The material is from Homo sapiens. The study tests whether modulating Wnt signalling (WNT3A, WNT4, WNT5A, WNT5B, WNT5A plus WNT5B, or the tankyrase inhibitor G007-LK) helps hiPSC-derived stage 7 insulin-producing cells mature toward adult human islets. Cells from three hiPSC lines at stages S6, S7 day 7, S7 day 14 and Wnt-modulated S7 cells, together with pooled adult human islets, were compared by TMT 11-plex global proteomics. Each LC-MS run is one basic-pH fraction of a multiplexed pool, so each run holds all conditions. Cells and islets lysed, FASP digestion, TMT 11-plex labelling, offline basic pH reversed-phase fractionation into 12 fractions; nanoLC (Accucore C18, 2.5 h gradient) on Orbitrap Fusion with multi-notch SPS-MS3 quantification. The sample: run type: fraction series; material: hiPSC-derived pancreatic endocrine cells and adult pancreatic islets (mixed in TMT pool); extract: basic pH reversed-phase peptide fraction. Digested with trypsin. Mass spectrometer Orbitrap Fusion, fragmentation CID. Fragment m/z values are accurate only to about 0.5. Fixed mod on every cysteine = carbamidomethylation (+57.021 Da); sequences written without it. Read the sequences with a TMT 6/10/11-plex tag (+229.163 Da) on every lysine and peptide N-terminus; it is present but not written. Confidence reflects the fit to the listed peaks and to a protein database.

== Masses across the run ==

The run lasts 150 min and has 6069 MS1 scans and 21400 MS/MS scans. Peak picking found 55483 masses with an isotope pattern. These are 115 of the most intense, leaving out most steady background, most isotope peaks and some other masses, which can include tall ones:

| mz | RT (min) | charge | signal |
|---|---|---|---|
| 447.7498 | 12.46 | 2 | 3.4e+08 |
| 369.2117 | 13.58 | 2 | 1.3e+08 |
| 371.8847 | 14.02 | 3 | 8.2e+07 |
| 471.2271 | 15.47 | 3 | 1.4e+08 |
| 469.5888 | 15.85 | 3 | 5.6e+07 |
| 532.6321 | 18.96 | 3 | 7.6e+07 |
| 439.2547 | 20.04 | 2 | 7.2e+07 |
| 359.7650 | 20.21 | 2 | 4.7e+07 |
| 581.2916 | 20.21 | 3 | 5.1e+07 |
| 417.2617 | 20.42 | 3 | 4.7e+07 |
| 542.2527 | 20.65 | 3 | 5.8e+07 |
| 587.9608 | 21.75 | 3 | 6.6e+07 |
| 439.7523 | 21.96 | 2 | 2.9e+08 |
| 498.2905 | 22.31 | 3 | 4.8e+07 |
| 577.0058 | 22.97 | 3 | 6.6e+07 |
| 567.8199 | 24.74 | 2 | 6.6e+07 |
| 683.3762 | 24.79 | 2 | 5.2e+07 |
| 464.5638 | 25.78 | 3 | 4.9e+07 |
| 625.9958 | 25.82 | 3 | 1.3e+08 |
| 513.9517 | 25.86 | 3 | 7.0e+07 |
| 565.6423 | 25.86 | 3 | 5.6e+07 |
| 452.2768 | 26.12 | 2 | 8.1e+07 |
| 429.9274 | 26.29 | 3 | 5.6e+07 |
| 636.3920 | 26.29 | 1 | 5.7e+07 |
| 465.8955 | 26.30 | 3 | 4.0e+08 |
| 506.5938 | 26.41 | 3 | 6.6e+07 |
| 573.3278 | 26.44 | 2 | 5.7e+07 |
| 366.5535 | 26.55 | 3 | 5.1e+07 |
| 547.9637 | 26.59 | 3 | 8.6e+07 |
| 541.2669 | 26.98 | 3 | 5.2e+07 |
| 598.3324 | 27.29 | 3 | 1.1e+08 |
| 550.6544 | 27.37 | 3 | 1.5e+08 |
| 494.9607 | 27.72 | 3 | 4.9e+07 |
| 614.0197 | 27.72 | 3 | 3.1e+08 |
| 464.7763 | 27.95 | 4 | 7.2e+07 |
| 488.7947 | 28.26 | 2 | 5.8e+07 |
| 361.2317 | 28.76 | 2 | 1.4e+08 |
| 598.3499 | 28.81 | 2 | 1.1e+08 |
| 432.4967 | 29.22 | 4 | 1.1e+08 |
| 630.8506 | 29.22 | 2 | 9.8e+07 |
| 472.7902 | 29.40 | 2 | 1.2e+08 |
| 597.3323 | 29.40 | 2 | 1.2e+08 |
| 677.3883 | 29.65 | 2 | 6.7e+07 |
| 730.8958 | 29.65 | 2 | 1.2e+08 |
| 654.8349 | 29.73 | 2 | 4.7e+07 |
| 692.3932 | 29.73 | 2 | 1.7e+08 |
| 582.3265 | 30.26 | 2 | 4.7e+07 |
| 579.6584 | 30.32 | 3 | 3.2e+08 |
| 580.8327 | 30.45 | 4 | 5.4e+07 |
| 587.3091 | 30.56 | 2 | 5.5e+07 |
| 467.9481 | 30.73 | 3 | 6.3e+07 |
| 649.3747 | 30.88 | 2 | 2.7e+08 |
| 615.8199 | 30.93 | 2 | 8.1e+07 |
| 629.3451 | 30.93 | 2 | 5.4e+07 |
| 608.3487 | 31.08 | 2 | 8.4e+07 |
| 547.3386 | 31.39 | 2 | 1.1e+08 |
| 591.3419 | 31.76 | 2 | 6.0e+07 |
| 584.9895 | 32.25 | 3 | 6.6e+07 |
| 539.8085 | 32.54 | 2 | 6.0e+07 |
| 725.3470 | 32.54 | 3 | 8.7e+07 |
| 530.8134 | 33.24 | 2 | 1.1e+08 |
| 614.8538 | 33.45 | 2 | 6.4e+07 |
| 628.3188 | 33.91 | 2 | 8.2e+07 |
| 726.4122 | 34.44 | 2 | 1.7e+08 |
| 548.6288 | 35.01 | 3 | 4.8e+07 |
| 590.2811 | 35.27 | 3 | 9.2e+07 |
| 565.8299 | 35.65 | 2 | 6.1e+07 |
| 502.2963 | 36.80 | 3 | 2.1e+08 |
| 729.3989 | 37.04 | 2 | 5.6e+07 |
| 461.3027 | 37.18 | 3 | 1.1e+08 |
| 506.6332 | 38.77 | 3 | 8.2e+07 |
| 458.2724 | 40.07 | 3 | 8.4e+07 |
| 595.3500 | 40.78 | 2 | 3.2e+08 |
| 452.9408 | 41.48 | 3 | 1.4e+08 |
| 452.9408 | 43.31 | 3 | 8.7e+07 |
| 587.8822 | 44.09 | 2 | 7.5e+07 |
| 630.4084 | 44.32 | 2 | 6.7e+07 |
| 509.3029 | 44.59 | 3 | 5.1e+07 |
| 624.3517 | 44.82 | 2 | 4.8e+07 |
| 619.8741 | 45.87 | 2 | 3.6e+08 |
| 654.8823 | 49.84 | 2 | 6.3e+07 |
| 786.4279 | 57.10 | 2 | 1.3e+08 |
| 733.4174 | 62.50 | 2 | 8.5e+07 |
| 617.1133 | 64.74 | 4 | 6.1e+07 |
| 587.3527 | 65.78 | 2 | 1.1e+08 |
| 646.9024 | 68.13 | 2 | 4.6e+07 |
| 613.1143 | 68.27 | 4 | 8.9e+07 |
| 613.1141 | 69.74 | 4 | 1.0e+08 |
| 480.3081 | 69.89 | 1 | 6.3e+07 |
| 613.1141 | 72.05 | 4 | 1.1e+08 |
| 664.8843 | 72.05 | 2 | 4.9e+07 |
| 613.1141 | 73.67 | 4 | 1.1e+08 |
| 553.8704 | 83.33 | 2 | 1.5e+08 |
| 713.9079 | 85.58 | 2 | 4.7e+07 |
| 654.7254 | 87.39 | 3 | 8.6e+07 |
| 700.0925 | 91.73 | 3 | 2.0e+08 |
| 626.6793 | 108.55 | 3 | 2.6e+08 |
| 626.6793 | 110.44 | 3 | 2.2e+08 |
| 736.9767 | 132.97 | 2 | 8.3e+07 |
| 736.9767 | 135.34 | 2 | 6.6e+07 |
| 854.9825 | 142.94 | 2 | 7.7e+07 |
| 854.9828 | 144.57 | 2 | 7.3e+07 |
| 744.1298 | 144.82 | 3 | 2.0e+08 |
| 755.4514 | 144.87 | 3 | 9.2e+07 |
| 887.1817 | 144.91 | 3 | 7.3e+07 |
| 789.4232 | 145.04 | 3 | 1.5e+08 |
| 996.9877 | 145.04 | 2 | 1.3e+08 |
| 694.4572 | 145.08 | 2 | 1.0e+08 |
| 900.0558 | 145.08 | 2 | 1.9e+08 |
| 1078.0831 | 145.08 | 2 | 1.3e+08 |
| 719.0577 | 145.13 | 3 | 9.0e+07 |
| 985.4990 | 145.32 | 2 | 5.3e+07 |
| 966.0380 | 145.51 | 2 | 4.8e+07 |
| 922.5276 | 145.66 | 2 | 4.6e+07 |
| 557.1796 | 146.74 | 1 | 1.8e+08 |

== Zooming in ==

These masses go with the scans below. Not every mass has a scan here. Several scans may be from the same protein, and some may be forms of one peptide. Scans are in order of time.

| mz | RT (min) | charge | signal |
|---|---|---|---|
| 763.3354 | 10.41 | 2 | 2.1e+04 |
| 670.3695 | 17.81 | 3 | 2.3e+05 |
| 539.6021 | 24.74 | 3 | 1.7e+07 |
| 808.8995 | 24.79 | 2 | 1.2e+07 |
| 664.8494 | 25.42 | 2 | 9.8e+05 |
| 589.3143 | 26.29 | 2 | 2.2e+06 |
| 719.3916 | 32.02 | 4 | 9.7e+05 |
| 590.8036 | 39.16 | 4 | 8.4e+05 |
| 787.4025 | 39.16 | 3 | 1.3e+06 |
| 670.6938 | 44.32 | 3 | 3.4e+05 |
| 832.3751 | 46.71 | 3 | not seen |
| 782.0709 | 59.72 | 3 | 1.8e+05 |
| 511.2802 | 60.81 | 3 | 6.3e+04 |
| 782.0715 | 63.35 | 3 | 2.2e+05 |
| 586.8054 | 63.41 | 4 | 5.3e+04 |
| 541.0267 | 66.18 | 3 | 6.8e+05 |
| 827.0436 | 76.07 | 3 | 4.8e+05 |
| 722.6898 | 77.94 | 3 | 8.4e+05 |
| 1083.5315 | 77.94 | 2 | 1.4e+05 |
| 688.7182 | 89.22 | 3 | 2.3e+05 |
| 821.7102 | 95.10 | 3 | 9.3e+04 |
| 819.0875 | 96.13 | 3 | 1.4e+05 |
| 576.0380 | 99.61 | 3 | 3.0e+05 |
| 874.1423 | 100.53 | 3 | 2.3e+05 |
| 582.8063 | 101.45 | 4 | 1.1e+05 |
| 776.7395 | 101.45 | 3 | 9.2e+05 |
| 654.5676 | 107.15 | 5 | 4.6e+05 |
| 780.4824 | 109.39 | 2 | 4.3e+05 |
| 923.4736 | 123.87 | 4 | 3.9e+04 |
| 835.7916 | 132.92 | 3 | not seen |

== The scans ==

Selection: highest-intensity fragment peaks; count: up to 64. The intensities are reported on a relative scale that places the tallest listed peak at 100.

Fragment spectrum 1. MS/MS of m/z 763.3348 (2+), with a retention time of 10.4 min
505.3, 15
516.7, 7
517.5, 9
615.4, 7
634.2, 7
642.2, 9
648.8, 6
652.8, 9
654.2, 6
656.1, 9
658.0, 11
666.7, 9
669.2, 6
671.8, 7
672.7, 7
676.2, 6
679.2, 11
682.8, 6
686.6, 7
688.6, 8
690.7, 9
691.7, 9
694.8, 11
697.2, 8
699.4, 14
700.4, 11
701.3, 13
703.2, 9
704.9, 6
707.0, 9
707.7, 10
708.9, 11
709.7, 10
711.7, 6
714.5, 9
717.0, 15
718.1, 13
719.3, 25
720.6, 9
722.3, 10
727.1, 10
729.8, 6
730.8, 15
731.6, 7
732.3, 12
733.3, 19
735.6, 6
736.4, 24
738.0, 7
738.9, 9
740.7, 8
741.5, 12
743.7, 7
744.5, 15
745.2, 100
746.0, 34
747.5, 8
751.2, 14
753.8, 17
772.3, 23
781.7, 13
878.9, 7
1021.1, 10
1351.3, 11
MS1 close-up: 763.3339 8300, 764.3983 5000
Call: EGESEMEGGSER
How sure: 0.40
Could also be: none close
What each peak is: 505.3 y5 | 634.2 y6 +E | 517.5 a3 | 733.3 a5

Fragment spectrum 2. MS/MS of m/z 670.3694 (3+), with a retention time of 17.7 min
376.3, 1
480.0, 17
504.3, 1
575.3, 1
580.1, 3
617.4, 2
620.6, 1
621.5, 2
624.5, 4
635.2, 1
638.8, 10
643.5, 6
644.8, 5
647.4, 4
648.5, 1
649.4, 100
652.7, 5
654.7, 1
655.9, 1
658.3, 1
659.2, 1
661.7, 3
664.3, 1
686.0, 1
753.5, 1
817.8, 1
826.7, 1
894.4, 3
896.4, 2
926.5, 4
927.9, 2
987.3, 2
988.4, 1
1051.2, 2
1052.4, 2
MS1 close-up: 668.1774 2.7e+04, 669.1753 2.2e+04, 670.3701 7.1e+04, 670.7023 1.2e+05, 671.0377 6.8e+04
Call: QAKGDAEEM[+15.9949]AQK
How sure: 0.90
Could also be: none close
What each peak is: 480.0 b5^2 | 580.1 b7^2 +AE | 644.8 b8^2 +E

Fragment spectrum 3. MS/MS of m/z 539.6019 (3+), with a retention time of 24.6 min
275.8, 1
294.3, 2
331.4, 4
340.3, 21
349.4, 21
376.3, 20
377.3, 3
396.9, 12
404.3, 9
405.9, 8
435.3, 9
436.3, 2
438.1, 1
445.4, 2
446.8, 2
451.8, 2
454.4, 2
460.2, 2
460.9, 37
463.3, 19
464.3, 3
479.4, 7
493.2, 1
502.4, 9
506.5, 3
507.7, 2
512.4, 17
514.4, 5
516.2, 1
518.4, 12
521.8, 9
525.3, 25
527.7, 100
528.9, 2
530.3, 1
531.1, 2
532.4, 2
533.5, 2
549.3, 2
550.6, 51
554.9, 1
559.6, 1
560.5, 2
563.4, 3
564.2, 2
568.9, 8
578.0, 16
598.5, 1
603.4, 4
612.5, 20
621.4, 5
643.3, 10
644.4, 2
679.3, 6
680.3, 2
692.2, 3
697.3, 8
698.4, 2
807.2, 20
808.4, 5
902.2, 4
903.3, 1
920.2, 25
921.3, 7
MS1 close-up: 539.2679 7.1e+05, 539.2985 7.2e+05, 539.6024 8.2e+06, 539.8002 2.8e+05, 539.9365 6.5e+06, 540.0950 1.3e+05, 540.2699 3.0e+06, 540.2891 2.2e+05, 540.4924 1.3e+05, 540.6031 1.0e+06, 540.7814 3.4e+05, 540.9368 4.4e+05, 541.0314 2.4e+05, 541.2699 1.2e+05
Call: ADM[+15.9949]EDLM[+15.9949]SSK
How sure: 0.99
Could also be: none close
What each peak is: 376.3 y1 +K | 463.3 y2 +S | 550.6 y3 +S | 697.3 y4 +M[+15.9949] | 349.4 y4^2 | 405.9 y5^2 +L | 527.7 y7^2 +ED | 563.4 b3 +ADM[+15.9949] | 692.2 b4 +E | 807.2 b5 +D | 404.3 b5^2 | 460.9 b6^2 +L | 578.0 b8^2 +M[+15.9949]S | 621.4 b9^2 +S | 532.4 y3-H2O | 679.3 y4-H2O | 396.9 y5-H2O^2 | 525.3 b7-H2O^2 | 568.9 b8-H2O^2 | 612.5 b9-H2O^2 | 377.3 y1 iso1 | 464.3 y2 iso1 | 680.3 y4-H2O iso1 | 698.4 y4 iso1 | 808.4 b5 iso1

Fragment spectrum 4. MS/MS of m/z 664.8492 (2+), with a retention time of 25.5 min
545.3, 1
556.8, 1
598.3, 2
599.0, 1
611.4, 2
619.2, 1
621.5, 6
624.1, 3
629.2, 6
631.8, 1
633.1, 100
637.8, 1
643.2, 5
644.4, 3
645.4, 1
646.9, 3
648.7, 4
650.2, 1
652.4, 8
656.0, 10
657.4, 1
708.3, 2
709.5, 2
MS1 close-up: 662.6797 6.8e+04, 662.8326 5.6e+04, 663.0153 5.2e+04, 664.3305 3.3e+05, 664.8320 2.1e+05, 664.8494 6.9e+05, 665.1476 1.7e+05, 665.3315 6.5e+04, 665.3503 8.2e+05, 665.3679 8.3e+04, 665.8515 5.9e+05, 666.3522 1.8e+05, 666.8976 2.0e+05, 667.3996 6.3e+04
Call: EFDNM[+15.9949]AK
How sure: 0.60
Could also be: none close
What each peak is: 708.3 y4 | 656.0 prec-H2O^2

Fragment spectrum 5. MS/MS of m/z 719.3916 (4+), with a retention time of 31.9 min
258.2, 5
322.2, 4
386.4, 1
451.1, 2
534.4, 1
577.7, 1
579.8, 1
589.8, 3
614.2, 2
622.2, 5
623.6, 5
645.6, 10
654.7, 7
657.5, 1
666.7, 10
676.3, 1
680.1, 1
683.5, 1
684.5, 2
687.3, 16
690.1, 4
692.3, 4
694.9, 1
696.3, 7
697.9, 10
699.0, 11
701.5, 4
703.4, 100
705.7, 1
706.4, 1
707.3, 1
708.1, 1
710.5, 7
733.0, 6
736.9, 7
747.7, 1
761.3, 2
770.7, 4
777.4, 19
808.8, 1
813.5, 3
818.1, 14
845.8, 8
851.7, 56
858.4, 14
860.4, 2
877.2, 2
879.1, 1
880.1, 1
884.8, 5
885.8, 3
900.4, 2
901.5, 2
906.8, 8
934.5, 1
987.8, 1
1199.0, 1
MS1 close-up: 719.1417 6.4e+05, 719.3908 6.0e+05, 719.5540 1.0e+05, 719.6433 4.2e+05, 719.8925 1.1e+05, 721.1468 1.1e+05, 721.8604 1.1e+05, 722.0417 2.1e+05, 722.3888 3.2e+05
Call: KALEEETKNHEAQIQDM[+15.9949]R as its M+1 isotope
How sure: 0.99
Could also be: none close
What each peak is: 322.2 y2 +M[+15.9949]R | 858.4 y12^2 | 666.7 b11^3 | 851.7 b16^3 | 860.4 y7-NH3

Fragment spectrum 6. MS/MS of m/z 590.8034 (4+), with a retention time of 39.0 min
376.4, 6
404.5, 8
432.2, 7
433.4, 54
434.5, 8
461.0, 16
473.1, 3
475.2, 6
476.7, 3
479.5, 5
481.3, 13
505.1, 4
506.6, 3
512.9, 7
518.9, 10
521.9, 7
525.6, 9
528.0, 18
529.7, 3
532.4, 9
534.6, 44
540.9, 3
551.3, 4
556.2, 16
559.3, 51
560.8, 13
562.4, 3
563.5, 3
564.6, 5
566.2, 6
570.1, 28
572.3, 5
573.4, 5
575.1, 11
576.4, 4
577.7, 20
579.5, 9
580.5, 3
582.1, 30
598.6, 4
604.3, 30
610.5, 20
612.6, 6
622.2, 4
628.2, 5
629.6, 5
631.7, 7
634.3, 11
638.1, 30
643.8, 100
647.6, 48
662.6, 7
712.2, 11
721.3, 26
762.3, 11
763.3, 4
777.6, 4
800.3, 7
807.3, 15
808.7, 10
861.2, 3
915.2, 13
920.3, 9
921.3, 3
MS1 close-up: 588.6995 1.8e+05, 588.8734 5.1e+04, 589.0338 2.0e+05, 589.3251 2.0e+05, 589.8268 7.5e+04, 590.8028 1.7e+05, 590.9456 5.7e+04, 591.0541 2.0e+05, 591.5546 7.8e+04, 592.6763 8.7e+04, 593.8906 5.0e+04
Against scan 3, this peptide measures about 743.40 Da heavier. The peaks in common include that scan's b5, b8^2 and y1. Shifted by that mass, divided by the ion's charge: that scan's y4^2 to 721.3 (y9^2 here), y5^2 to 777.6 (y10^2 here).
Call: ADM[+15.9949]EDLM[+15.9949]SSKDDVGK
How sure: 0.99
Could also be: none close
What each peak is: 376.4 y1 +K | 433.4 y2 +G | 532.4 y3 +V | 762.3 y5 +DD | 604.3 y7^2 +SK | 721.3 y9^2 +M[+15.9949]S | 777.6 y10^2 +L | 518.9 y10^3 | 807.3 b5 | 920.3 b6 +L | 534.6 b7^2 +M[+15.9949] | 577.7 b8^2 +S | 915.2 b12^2 | 647.6 y8^2 or y4 | 434.5 y2 iso1 | 763.3 y5 iso1 | 921.3 b6 iso1

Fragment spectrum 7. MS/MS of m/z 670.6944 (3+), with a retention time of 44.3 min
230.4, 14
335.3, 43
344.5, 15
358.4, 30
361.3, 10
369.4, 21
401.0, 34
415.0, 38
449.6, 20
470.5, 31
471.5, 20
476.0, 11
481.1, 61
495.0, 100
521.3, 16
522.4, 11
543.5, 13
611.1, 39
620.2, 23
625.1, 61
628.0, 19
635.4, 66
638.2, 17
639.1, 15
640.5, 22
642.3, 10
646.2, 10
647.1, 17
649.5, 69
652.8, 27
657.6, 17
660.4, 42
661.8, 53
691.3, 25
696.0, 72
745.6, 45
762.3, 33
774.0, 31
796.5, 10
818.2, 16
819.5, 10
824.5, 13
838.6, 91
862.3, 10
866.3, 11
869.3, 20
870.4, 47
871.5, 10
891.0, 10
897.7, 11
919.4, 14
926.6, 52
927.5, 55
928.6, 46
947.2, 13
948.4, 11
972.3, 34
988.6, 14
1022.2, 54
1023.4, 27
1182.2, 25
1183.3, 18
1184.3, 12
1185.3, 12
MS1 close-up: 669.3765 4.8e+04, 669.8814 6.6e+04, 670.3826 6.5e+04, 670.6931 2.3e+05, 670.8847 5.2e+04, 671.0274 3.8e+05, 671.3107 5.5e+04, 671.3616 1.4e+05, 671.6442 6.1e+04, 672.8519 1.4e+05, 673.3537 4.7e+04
Call: KQLCPYAAVGECR
How sure: 0.99
Could also be: none close
What each peak is: 335.3 y2 +CR | 521.3 y4 +GE | 620.2 y5 +V | 691.3 y6 +A | 762.3 y7 +A | 1022.2 y9 +PY | 358.4 b2^2 +KQ | 415.0 b3^2 +L | 988.6 b4 +C | 495.0 b4^2 | 543.5 b5^2 +P | 625.1 b6^2 +Y | 660.4 b7^2 +A | 696.0 b8^2 +A | 745.6 b9^2 +V | 774.0 b10^2 +G | 838.6 b11^2 +E | 1023.4 y9 iso1

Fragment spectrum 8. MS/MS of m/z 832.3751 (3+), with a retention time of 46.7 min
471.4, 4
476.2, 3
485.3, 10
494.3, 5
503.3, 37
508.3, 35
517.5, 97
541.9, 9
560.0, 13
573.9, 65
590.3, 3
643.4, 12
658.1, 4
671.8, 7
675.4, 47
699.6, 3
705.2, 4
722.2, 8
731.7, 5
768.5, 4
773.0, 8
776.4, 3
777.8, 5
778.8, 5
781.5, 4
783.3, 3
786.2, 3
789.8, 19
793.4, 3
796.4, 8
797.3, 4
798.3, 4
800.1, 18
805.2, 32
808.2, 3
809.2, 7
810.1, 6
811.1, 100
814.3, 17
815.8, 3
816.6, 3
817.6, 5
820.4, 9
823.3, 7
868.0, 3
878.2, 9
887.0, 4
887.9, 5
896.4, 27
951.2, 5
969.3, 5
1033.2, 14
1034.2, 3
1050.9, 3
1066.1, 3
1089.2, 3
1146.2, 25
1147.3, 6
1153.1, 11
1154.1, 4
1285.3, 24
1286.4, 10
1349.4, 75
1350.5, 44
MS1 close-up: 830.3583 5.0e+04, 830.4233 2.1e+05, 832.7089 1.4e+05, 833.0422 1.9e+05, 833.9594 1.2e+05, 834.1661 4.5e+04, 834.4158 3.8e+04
Call: no confident match

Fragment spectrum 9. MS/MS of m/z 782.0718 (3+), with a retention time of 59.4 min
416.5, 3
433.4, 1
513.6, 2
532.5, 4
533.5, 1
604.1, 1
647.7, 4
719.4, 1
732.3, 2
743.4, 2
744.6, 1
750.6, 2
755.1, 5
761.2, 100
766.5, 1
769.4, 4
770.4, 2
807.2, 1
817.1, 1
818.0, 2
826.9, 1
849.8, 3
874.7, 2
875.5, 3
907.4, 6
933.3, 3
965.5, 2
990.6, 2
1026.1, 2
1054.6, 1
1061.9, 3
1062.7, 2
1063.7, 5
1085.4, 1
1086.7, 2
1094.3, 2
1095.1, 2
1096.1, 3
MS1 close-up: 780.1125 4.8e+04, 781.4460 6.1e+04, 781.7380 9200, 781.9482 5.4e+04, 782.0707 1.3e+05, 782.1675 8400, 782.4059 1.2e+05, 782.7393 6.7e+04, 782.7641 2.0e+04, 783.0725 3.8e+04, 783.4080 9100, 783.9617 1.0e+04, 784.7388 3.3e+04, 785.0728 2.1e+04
Call: ADM[+15.9949]EDLMSSKDDVGK
How sure: 0.99
Could also be: none close
What each peak is: 532.5 y3 +VGK | 965.5 y13^2 | 849.8 b11^2 | 907.4 b12^2 +D | 533.5 y3 iso1

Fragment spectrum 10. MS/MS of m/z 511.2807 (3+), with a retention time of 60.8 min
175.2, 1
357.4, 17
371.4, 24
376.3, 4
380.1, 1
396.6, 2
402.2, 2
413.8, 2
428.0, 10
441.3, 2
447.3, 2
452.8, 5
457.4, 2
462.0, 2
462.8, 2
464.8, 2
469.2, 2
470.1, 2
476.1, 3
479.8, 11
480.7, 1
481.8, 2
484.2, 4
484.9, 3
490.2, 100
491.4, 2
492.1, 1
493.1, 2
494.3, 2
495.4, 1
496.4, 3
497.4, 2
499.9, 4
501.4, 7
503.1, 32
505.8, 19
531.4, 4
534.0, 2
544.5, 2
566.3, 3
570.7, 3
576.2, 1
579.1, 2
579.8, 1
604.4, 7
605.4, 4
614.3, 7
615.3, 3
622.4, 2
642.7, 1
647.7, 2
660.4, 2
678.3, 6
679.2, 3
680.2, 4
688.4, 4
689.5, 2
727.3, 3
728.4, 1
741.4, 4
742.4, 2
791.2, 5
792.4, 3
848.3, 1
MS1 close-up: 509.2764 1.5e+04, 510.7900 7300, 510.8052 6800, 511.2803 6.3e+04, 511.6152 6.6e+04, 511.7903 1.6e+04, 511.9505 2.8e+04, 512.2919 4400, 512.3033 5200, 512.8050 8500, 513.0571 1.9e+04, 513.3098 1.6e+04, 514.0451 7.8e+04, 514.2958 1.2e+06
Call: VQFHLM[+15.9949]ELNR
How sure: 0.99
Could also be: none close
What each peak is: 402.2 y3 +LNR | 531.4 y4 +E | 678.3 y5 +M[+15.9949] | 464.8 y7^2 +HL | 457.4 b2 +VQ | 604.4 b3 +F | 741.4 b4 +H | 371.4 b4^2 | 428.0 b5^2 +L | 501.4 b6^2 +M[+15.9949] | 622.4 b8^2 +EL | 742.4 b4 iso1

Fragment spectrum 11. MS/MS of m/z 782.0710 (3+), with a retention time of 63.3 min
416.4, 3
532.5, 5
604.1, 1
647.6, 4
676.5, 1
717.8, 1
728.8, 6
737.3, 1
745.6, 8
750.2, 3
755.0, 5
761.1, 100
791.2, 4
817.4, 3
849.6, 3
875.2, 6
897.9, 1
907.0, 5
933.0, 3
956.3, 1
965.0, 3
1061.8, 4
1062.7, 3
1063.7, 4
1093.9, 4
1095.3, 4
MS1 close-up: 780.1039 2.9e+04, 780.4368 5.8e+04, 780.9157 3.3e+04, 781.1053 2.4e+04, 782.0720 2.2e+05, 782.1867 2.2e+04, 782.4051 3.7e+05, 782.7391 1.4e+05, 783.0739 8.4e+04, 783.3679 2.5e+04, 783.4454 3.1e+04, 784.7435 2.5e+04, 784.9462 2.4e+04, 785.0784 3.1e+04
The same precursor as scan 9, but 4 min later. A modification may sit on another residue here, which would move the fragments between the two sites. The peaks in common include scan 9's b11^2, b12^2, y3 and y13^2.
Call: ADMEDLM[+15.9949]SSKDDVGK
How sure: 0.95
Could also be: none close
What each peak is: 532.5 y3 +VGK | 965.0 y13^2 | 676.5 b4 | 849.6 b11^2 | 907.0 b12^2 +D | 745.6 y5-NH3

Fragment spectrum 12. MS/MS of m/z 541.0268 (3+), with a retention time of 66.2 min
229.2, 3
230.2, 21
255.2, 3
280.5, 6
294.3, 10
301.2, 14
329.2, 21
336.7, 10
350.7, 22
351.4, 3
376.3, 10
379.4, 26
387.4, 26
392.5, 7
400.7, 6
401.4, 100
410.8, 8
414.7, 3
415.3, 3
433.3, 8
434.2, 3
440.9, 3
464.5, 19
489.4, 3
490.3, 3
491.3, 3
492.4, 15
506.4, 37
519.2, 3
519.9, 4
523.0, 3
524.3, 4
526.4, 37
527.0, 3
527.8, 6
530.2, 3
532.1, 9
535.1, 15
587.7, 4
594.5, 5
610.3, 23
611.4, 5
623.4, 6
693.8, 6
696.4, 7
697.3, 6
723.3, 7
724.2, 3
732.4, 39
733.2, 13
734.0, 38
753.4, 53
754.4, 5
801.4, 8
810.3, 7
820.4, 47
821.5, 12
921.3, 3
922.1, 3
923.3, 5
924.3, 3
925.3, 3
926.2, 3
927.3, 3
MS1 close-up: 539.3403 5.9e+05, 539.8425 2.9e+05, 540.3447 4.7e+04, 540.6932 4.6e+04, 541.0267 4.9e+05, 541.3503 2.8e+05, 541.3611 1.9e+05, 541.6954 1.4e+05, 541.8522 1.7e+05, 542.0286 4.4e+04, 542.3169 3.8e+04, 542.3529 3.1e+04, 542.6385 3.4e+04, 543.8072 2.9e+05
Call: KLTPLAYK
How sure: 0.99
Could also be: none close
What each peak is: 376.3 y1 +K | 610.3 y3 +AY | 723.3 y4 +L | 820.4 y5 +P | 410.8 y5^2 | 294.3 b1^2 +K | 350.7 b2^2 +L | 801.4 b3 +T | 401.4 b3^2 | 506.4 b5^2 +PL | 623.4 b7^2 +AY | 535.1 prec-H2O^3 | 611.4 y3 iso1 | 724.2 y4 iso1 | 821.5 y5 iso1

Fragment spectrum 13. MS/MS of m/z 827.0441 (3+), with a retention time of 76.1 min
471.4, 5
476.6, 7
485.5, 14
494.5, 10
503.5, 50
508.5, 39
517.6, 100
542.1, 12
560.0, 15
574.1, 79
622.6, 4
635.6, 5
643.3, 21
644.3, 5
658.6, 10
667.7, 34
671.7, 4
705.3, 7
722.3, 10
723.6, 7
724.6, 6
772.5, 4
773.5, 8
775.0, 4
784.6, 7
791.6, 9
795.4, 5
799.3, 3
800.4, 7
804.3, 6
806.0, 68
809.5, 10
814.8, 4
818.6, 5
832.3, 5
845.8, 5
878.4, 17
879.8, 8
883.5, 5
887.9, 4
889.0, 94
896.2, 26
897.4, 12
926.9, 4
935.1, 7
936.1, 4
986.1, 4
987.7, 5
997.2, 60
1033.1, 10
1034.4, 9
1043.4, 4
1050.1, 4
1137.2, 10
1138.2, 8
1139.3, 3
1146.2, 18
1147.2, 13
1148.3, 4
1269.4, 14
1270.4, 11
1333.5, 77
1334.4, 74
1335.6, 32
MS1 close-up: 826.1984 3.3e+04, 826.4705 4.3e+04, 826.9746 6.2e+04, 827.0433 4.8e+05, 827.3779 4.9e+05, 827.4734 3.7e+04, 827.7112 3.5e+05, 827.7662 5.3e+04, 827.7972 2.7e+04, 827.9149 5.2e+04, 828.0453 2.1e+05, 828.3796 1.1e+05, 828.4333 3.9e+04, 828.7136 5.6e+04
Call: EM[+15.9949]TDSSHIPVSDMVM[+15.9949]YGYR
How sure: 0.98
Could also be: none close
What each peak is: 705.3 y5 | 804.3 y6 +V | 1137.2 y9 +SDM | 1333.5 y11 +PV | 667.7 y11^2 | 722.3 b4 | 896.2 b6 +SS | 517.6 b7^2 +H | 1146.2 b8 +I | 574.1 b8^2 | 671.7 b10^2 +PV | 887.9 b14^2 | 1138.2 y9 iso1 | 1147.2 b8 iso1 | 1334.4 y11 iso1

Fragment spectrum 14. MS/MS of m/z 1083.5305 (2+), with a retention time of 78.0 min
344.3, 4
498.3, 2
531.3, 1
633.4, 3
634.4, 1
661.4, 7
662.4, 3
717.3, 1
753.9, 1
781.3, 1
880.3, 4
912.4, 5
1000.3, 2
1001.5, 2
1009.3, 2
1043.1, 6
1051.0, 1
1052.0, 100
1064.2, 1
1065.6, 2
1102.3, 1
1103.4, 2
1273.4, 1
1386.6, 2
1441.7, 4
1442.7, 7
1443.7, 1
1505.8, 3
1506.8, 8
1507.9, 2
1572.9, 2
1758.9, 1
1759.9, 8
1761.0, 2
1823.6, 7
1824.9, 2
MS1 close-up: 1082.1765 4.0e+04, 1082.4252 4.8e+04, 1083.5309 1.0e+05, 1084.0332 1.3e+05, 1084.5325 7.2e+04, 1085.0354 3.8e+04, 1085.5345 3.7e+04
Call: NPGYPQSEGLLGECM[+15.9949]IR
How sure: 0.90
Could also be: none close
What each peak is: 1505.8 y13 | 344.3 b1 +N | 498.3 b3 +PG | 661.4 b4 +Y | 1442.7 b12 | 633.4 a4 | 662.4 b4 iso1 | 1443.7 b12 iso1

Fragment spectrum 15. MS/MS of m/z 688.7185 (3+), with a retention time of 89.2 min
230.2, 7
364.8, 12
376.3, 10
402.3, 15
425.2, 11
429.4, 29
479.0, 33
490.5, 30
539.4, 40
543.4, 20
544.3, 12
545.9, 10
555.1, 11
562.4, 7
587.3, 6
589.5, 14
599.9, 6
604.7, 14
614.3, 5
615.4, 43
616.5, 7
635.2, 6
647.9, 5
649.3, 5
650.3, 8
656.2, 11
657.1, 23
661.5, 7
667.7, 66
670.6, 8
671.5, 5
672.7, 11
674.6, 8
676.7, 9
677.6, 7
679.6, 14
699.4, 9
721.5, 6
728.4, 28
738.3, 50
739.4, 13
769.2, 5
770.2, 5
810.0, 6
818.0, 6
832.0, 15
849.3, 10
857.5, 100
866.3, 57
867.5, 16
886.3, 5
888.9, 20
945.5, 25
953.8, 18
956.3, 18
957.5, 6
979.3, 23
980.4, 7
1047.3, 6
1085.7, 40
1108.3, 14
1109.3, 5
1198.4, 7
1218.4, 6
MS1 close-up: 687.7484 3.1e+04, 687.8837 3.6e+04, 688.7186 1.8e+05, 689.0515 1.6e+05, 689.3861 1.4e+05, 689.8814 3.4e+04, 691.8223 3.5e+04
Call: TVNALEVELQAQHNLR
How sure: 0.99
Could also be: none close
What each peak is: 402.3 y3 +NLR | 539.4 y4 +H | 738.3 y6 +AQ | 866.3 y7 +Q | 979.3 y8 +L | 490.5 y8^2 | 555.1 y9^2 +E | 604.7 y10^2 +V | 818.0 y14^2 | 867.5 y15^2 +V | 615.4 b4 | 728.4 b5 +L | 857.5 b6 +E | 429.4 b6^2 | 479.0 b7^2 +V | 1085.7 b8 +E | 543.4 b8^2 | 599.9 b9^2 +L | 699.4 b11^2 +QA | 832.0 b13^2 +QH | 888.9 b14^2 +N | 945.5 b15^2 +L | 649.3 y5-H2O | 650.3 y5-NH3 | 721.5 y6-NH3 | 587.3 a4 | 545.9 y14^3 or y9-H2O^2 | 616.5 b4 iso1 | 739.4 y6 iso1 | 980.4 y8 iso1

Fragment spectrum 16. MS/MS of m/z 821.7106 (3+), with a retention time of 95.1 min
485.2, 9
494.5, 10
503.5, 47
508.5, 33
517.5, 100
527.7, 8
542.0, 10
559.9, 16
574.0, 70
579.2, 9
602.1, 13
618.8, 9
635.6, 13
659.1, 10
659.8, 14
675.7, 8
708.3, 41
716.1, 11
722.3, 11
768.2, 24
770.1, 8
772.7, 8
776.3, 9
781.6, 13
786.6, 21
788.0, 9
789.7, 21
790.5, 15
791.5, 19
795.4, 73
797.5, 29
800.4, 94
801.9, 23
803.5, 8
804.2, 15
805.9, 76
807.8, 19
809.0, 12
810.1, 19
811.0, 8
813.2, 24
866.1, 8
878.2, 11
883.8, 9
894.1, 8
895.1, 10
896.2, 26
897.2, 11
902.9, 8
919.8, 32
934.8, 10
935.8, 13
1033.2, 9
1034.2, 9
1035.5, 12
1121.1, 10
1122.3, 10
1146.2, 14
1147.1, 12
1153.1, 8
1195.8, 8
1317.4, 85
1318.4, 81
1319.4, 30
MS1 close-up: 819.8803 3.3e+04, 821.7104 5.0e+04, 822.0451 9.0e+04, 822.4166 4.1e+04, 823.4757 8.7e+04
Compared with scan 13, this peptide measures about 16.00 Da lighter. The peaks in common include that scan's b4, b6 and b8^2. Moved by the same mass: that scan's y6 to 788.0, y9 to 1121.1, y11 to 1317.4.
Call: EM[+15.9949]TDSSHIPVSDMVMYGYR
How sure: 0.90
Could also be: none close
What each peak is: 788.0 y6 | 1121.1 y9 +SDM | 1317.4 y11 +PV | 659.1 y11^2 | 716.1 y12^2 +I | 722.3 b4 | 896.2 b6 +SS | 1033.2 b7 +H | 574.0 b8^2 +I | 772.7 b12^2 | 770.1 y6-H2O | 878.2 b6-H2O | 579.2 a3 | 897.2 b6 iso1 | 1318.4 y11 iso1

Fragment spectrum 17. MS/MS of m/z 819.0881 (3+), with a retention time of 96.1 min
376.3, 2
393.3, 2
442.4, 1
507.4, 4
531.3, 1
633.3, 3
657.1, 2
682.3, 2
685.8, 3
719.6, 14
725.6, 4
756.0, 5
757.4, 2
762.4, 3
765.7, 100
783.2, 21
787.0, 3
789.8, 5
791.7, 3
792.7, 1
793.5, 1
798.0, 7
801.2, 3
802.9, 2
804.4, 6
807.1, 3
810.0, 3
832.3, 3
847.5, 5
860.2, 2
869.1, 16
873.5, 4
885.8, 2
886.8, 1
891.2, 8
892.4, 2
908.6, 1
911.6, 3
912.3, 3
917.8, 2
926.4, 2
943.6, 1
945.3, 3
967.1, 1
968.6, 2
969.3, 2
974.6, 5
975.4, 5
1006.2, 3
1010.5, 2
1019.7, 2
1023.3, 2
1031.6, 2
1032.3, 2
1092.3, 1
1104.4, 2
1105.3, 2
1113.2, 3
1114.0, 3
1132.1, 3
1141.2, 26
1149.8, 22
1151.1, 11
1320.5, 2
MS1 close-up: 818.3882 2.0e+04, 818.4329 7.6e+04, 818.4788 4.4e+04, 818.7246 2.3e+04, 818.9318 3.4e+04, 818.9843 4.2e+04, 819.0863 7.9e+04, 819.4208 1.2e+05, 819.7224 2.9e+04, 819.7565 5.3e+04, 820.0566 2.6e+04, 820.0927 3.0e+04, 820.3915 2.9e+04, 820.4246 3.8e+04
Call: YNPDIIFKDEENTGADR
How sure: 0.99
Could also be: none close
What each peak is: 633.3 y6 | 762.4 y7 +E | 891.2 y8 +E | 756.0 y11^2 +FKD | 869.1 y13^2 +II | 1032.3 y16^2 +NPD | 507.4 b2 +YN | 719.6 b4 +PD | 832.3 b5 +I | 725.6 b8^2 +IFK | 783.2 b9^2 +D | 847.5 b10^2 +E | 912.3 b11^2 +E | 969.3 b12^2 +N | 1019.7 b13^2 +T | 1141.2 b16^2 +GAD | 892.4 y8 iso1

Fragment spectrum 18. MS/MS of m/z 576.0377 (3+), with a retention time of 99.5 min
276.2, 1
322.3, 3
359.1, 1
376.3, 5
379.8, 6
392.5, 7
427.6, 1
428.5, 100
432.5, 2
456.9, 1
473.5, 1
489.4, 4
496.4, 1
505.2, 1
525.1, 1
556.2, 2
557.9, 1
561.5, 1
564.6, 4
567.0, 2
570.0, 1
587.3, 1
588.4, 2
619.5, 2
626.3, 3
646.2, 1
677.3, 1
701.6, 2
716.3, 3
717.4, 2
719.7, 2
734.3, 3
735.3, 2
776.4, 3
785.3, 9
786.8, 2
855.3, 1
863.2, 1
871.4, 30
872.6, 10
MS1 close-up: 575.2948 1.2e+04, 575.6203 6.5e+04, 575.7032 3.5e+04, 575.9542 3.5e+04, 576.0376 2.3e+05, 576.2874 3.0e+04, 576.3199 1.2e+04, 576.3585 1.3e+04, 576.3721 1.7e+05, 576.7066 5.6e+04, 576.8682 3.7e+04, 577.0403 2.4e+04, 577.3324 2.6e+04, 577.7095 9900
Call: KEFFAKLR
How sure: 0.90
Could also be: none close
What each peak is: 776.4 b7^2

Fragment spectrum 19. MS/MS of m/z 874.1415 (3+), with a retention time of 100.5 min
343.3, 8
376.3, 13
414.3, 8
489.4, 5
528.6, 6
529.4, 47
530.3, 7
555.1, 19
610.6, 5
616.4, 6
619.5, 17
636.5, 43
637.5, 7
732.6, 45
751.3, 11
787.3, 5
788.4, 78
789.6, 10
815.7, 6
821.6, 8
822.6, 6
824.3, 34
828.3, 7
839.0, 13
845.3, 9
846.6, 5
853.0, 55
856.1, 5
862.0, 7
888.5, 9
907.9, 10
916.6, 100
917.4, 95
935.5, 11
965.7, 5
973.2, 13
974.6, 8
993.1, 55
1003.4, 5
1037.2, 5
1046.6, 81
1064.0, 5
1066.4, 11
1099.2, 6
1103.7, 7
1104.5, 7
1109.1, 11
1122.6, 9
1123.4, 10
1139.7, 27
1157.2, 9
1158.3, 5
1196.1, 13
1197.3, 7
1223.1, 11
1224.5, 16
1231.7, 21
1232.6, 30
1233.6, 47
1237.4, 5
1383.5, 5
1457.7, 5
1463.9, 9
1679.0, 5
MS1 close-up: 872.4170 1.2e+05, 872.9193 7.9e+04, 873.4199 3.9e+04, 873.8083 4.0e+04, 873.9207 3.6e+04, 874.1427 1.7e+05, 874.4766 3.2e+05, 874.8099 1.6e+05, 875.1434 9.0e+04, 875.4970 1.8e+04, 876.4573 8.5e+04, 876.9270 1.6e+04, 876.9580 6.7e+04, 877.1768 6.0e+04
Call: LADSGDGAGPSPEEKDFLK
How sure: 0.99
Could also be: none close
What each peak is: 376.3 y1 +K | 489.4 y2 +L | 636.5 y3 +F | 751.3 y4 +D | 555.1 y5^2 +K | 1463.9 y8 +PEE | 732.6 y8^2 | 824.3 y10^2 +PS | 853.0 y11^2 +G | 974.6 y14^2 +DGA | 1003.4 y15^2 +G | 1046.6 y16^2 +S | 343.3 b1 +L | 414.3 b2 +A | 529.4 b3 +D | 616.4 b4 +S | 788.4 b6 +GD | 845.3 b7 +G | 916.6 b8 +A | 1383.5 b13 | 935.5 b15^2 +EK | 993.1 b16^2 +D | 1066.4 b17^2 +F | 1123.4 b18^2 +L | 815.7 y10-H2O^2 | 965.7 y14-H2O^2 | 888.5 y12^2 or a8 | 1139.7 y18^2 or b11-H2O | 530.3 b3 iso1 | 637.5 y3 iso1 | 789.6 b6 iso1

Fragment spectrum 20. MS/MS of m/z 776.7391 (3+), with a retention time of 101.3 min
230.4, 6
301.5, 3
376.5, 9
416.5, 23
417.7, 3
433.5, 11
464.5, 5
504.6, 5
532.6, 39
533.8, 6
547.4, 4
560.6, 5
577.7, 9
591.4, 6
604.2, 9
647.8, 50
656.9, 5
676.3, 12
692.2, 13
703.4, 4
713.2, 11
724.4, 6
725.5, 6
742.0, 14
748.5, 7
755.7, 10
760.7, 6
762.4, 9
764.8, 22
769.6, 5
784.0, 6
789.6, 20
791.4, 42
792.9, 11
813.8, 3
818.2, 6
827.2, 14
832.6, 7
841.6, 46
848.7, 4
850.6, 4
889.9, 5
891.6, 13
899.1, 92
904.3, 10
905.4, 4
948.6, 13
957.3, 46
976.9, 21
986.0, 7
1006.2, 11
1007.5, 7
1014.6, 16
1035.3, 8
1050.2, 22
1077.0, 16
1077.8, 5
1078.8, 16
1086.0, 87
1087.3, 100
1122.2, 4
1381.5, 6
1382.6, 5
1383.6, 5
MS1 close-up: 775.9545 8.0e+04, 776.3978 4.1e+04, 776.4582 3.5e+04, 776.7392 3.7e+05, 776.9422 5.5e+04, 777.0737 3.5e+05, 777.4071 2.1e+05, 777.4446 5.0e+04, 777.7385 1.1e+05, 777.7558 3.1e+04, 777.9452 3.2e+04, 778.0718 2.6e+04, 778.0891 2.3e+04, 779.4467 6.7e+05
Against scan 11, this peptide measures about 16.00 Da lighter. The peaks in common include scan 11's b4 and y3. Shifted by that mass, divided by the ion's charge: scan 11's b11^2 to 841.6, b12^2 to 899.1, y13^2 to 957.3.
Call: ADMEDLMSSKDDVGK
How sure: 0.99
Could also be: none close
What each peak is: 376.5 y1 +K | 433.5 y2 +G | 532.6 y3 +V | 762.4 y5 +DD | 560.6 y6^2 +K | 604.2 y7^2 +S | 713.2 y9^2 +MS | 769.6 y10^2 +L | 827.2 y11^2 +D | 891.6 y12^2 +E | 957.3 y13^2 +M | 1014.6 y14^2 +D | 301.5 b1 +A | 416.5 b2 +D | 547.4 b3 +M | 676.3 b4 +E | 791.4 b5 +D | 784.0 b10^2 | 841.6 b11^2 +D | 899.1 b12^2 +D | 760.7 y10-H2O^2 | 818.2 y11-H2O^2 | 832.6 b11-H2O^2 | 647.8 y8^2 or y4

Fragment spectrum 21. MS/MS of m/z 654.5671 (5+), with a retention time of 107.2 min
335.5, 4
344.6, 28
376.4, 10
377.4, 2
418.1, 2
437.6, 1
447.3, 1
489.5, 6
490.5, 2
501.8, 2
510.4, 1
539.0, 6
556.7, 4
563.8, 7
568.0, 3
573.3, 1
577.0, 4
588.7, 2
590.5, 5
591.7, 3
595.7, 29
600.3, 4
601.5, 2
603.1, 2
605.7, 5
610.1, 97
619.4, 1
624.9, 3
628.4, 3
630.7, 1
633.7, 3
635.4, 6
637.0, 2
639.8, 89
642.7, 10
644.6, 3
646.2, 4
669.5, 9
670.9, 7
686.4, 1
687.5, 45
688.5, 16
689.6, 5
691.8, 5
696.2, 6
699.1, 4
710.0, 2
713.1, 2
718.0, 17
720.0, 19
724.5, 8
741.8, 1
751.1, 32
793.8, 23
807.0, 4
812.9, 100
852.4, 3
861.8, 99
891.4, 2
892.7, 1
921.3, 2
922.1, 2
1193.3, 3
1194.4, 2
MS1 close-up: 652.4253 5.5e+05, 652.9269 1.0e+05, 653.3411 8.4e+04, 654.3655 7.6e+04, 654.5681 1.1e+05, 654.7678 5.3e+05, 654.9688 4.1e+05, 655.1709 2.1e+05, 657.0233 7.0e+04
Call: VGAVDADKHHSLGGQYGVQGFPTIK
How sure: 0.95
Could also be: none close
What each peak is: 376.4 y1 +K | 489.5 y2 +I | 590.5 y3 +T | 687.5 y4 +P | 344.6 y4^2 | 718.0 b17^3 | 751.1 b18^3 +V | 793.8 b19^3 +Q | 812.9 b20^3 +G | 861.8 b21^3 +F | 669.5 y4-H2O | 724.5 b6-H2O | 377.4 y1 iso1 | 490.5 y2 iso1 | 688.5 y4 iso1

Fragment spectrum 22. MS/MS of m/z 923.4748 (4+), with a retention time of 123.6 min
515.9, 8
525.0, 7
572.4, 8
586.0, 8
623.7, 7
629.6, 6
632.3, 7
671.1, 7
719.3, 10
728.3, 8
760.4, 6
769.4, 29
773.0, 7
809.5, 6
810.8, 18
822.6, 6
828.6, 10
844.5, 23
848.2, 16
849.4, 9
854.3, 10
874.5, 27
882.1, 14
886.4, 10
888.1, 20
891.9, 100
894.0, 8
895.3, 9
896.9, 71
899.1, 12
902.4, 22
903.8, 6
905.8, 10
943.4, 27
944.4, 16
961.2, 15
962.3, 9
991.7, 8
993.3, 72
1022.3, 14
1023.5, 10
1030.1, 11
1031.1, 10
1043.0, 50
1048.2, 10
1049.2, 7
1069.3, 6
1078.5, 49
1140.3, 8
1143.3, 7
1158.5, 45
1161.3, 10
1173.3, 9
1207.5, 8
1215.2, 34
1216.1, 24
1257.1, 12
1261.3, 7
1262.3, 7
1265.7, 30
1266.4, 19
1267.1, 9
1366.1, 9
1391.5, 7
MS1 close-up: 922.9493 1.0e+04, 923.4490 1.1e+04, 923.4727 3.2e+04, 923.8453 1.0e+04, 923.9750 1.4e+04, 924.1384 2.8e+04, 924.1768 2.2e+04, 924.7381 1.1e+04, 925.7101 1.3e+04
Call: CP[+15.9949]TDELSLTNCAVVNEKDFQSGQHVIVR
How sure: 0.70
Could also be: none close
What each peak is: 586.0 y10^2 | 629.6 y14^3 | 993.3 y15^2 +V | 1043.0 y16^2 +V | 1078.5 y17^2 +A | 1158.5 y18^2 +C | 1215.2 y19^2 +N | 810.8 y19^3 | 1265.7 y20^2 +T | 882.1 y21^3 +L | 1366.1 y22^2 +S | 991.7 y24^3 +EL | 1030.1 y25^3 +D | 719.3 b4 | 848.2 b5 +E | 1261.3 b18^2 | 1173.3 b27^3 | 943.4 b6-H2O or y14^2 | 849.4 b5 iso1

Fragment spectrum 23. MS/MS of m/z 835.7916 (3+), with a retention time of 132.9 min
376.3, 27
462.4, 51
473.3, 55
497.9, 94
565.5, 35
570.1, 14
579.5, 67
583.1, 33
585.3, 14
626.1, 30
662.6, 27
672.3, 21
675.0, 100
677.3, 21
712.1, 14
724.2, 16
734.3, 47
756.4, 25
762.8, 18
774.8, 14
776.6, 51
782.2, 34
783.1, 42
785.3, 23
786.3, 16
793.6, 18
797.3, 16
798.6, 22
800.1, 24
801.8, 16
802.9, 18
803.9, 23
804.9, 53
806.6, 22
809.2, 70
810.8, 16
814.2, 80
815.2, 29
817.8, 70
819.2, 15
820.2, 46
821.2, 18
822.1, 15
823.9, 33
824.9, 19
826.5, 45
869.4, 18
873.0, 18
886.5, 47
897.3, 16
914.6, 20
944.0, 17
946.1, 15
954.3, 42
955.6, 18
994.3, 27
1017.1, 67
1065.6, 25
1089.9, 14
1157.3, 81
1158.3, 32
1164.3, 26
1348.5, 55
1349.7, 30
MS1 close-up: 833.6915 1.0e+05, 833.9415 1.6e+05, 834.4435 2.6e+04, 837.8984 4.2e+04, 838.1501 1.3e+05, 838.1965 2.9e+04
Call: EIISHNAYPSPLGYGGFPK
How sure: 0.99
Could also be: none close
What each peak is: 376.3 y1 +K | 473.3 y2 +P | 677.3 y4 +GF | 734.3 y5 +G | 897.3 y6 +Y | 954.3 y7 +G | 1164.3 y9 +PL | 583.1 y9^2 | 626.1 y10^2 +S | 1348.5 y11 +P | 675.0 y11^2 | 756.4 y12^2 +Y | 585.3 b3 +EII | 672.3 b4 +S | 809.2 b5 +H | 462.4 b6^2 +N | 994.3 b7 +A | 497.9 b7^2 | 1157.3 b8 +Y | 579.5 b8^2 | 776.6 b12^2 | 804.9 b13^2 +G | 886.5 b14^2 +Y | 1017.1 b17^2 +GGF | 1065.6 b18^2 +P | 1158.3 b8 iso1 | 1349.7 y11 iso1

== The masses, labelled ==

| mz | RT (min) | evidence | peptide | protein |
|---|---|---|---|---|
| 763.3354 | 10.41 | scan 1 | EGESEMEGGSER (only a guess) | TCEAL4, if the peptide is right |
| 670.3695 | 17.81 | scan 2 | QAKGDAEEM[+15.9949]AQK | EPB41L2 |
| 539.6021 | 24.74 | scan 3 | ADM[+15.9949]EDLM[+15.9949]SSK | MYH10 |
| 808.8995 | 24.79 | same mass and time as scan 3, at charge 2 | ADM[+15.9949]EDLM[+15.9949]SSK | MYH10 |
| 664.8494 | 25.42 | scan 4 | EFDNM[+15.9949]AK (uncertain) | TCEAL4, if the peptide is right |
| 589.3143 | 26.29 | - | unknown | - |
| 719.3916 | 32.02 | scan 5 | KALEEETKNHEAQIQDM[+15.9949]R as its M+1 isotope | MYH10 |
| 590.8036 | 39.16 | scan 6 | ADM[+15.9949]EDLM[+15.9949]SSKDDVGK | MYH10 |
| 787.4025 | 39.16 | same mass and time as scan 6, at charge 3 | ADM[+15.9949]EDLM[+15.9949]SSKDDVGK | MYH10 |
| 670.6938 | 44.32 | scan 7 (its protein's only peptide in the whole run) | KQLCPYAAVGECR | MKRN1 (rests on one peptide) |
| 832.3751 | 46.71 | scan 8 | unknown | - |
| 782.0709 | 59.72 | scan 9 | ADM[+15.9949]EDLMSSKDDVGK | MYH10 |
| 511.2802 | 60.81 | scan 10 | VQFHLM[+15.9949]ELNR | FASTKD1 |
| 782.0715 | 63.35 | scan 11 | ADMEDLM[+15.9949]SSKDDVGK | MYH10 |
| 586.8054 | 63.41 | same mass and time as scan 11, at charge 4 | ADMEDLM[+15.9949]SSKDDVGK | MYH10 |
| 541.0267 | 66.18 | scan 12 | KLTPLAYK | SHH |
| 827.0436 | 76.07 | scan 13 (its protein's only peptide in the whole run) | EM[+15.9949]TDSSHIPVSDMVM[+15.9949]YGYR | PNKP (rests on one peptide) |
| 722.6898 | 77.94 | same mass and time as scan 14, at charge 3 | NPGYPQSEGLLGECM[+15.9949]IR | SH3GL1 |
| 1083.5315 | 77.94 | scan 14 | NPGYPQSEGLLGECM[+15.9949]IR | SH3GL1 |
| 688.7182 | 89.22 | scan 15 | TVNALEVELQAQHNLR | - |
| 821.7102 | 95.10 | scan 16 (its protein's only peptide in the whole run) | EM[+15.9949]TDSSHIPVSDMVMYGYR | PNKP (rests on one peptide) |
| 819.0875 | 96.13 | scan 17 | YNPDIIFKDEENTGADR | SHH (or a close relative) |
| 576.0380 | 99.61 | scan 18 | KEFFAKLR | FASTKD1 |
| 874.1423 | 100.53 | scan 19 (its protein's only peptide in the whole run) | LADSGDGAGPSPEEKDFLK | GPKOW (rests on one peptide) |
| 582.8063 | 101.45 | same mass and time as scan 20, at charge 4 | ADMEDLMSSKDDVGK | MYH10 |
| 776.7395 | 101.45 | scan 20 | ADMEDLMSSKDDVGK | MYH10 |
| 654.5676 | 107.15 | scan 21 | VGAVDADKHHSLGGQYGVQGFPTIK | PDIA6 |
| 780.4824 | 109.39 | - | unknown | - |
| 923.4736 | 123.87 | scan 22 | CP[+15.9949]TDELSLTNCAVVNEKDFQSGQHVIVR (uncertain) | NSF, if the peptide is right |
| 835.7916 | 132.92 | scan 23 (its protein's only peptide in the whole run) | EIISHNAYPSPLGYGGFPK | METAP1D (rests on one peptide) |

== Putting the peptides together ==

- Scans 3, 5, 6, 9, 11 and 20: 3 peptides of Myosin-10 (MYH10, P35580). These scans cover residues 1181-1198 and 1511-1525 of its 1976 residues.
- Scans 10 and 18: 2 peptides of FAST kinase domain-containing protein 1, mitochondrial (FASTKD1, Q53R41). These scans cover residues 393-400 and 658-667 of its 847 residues.
- Scans 12 and 17: 2 peptides of Sonic hedgehog protein (SHH, Q15465). These scans cover residues 38-45 and 80-96 of its 462 residues. 1 of the peptides could also come from a close relative.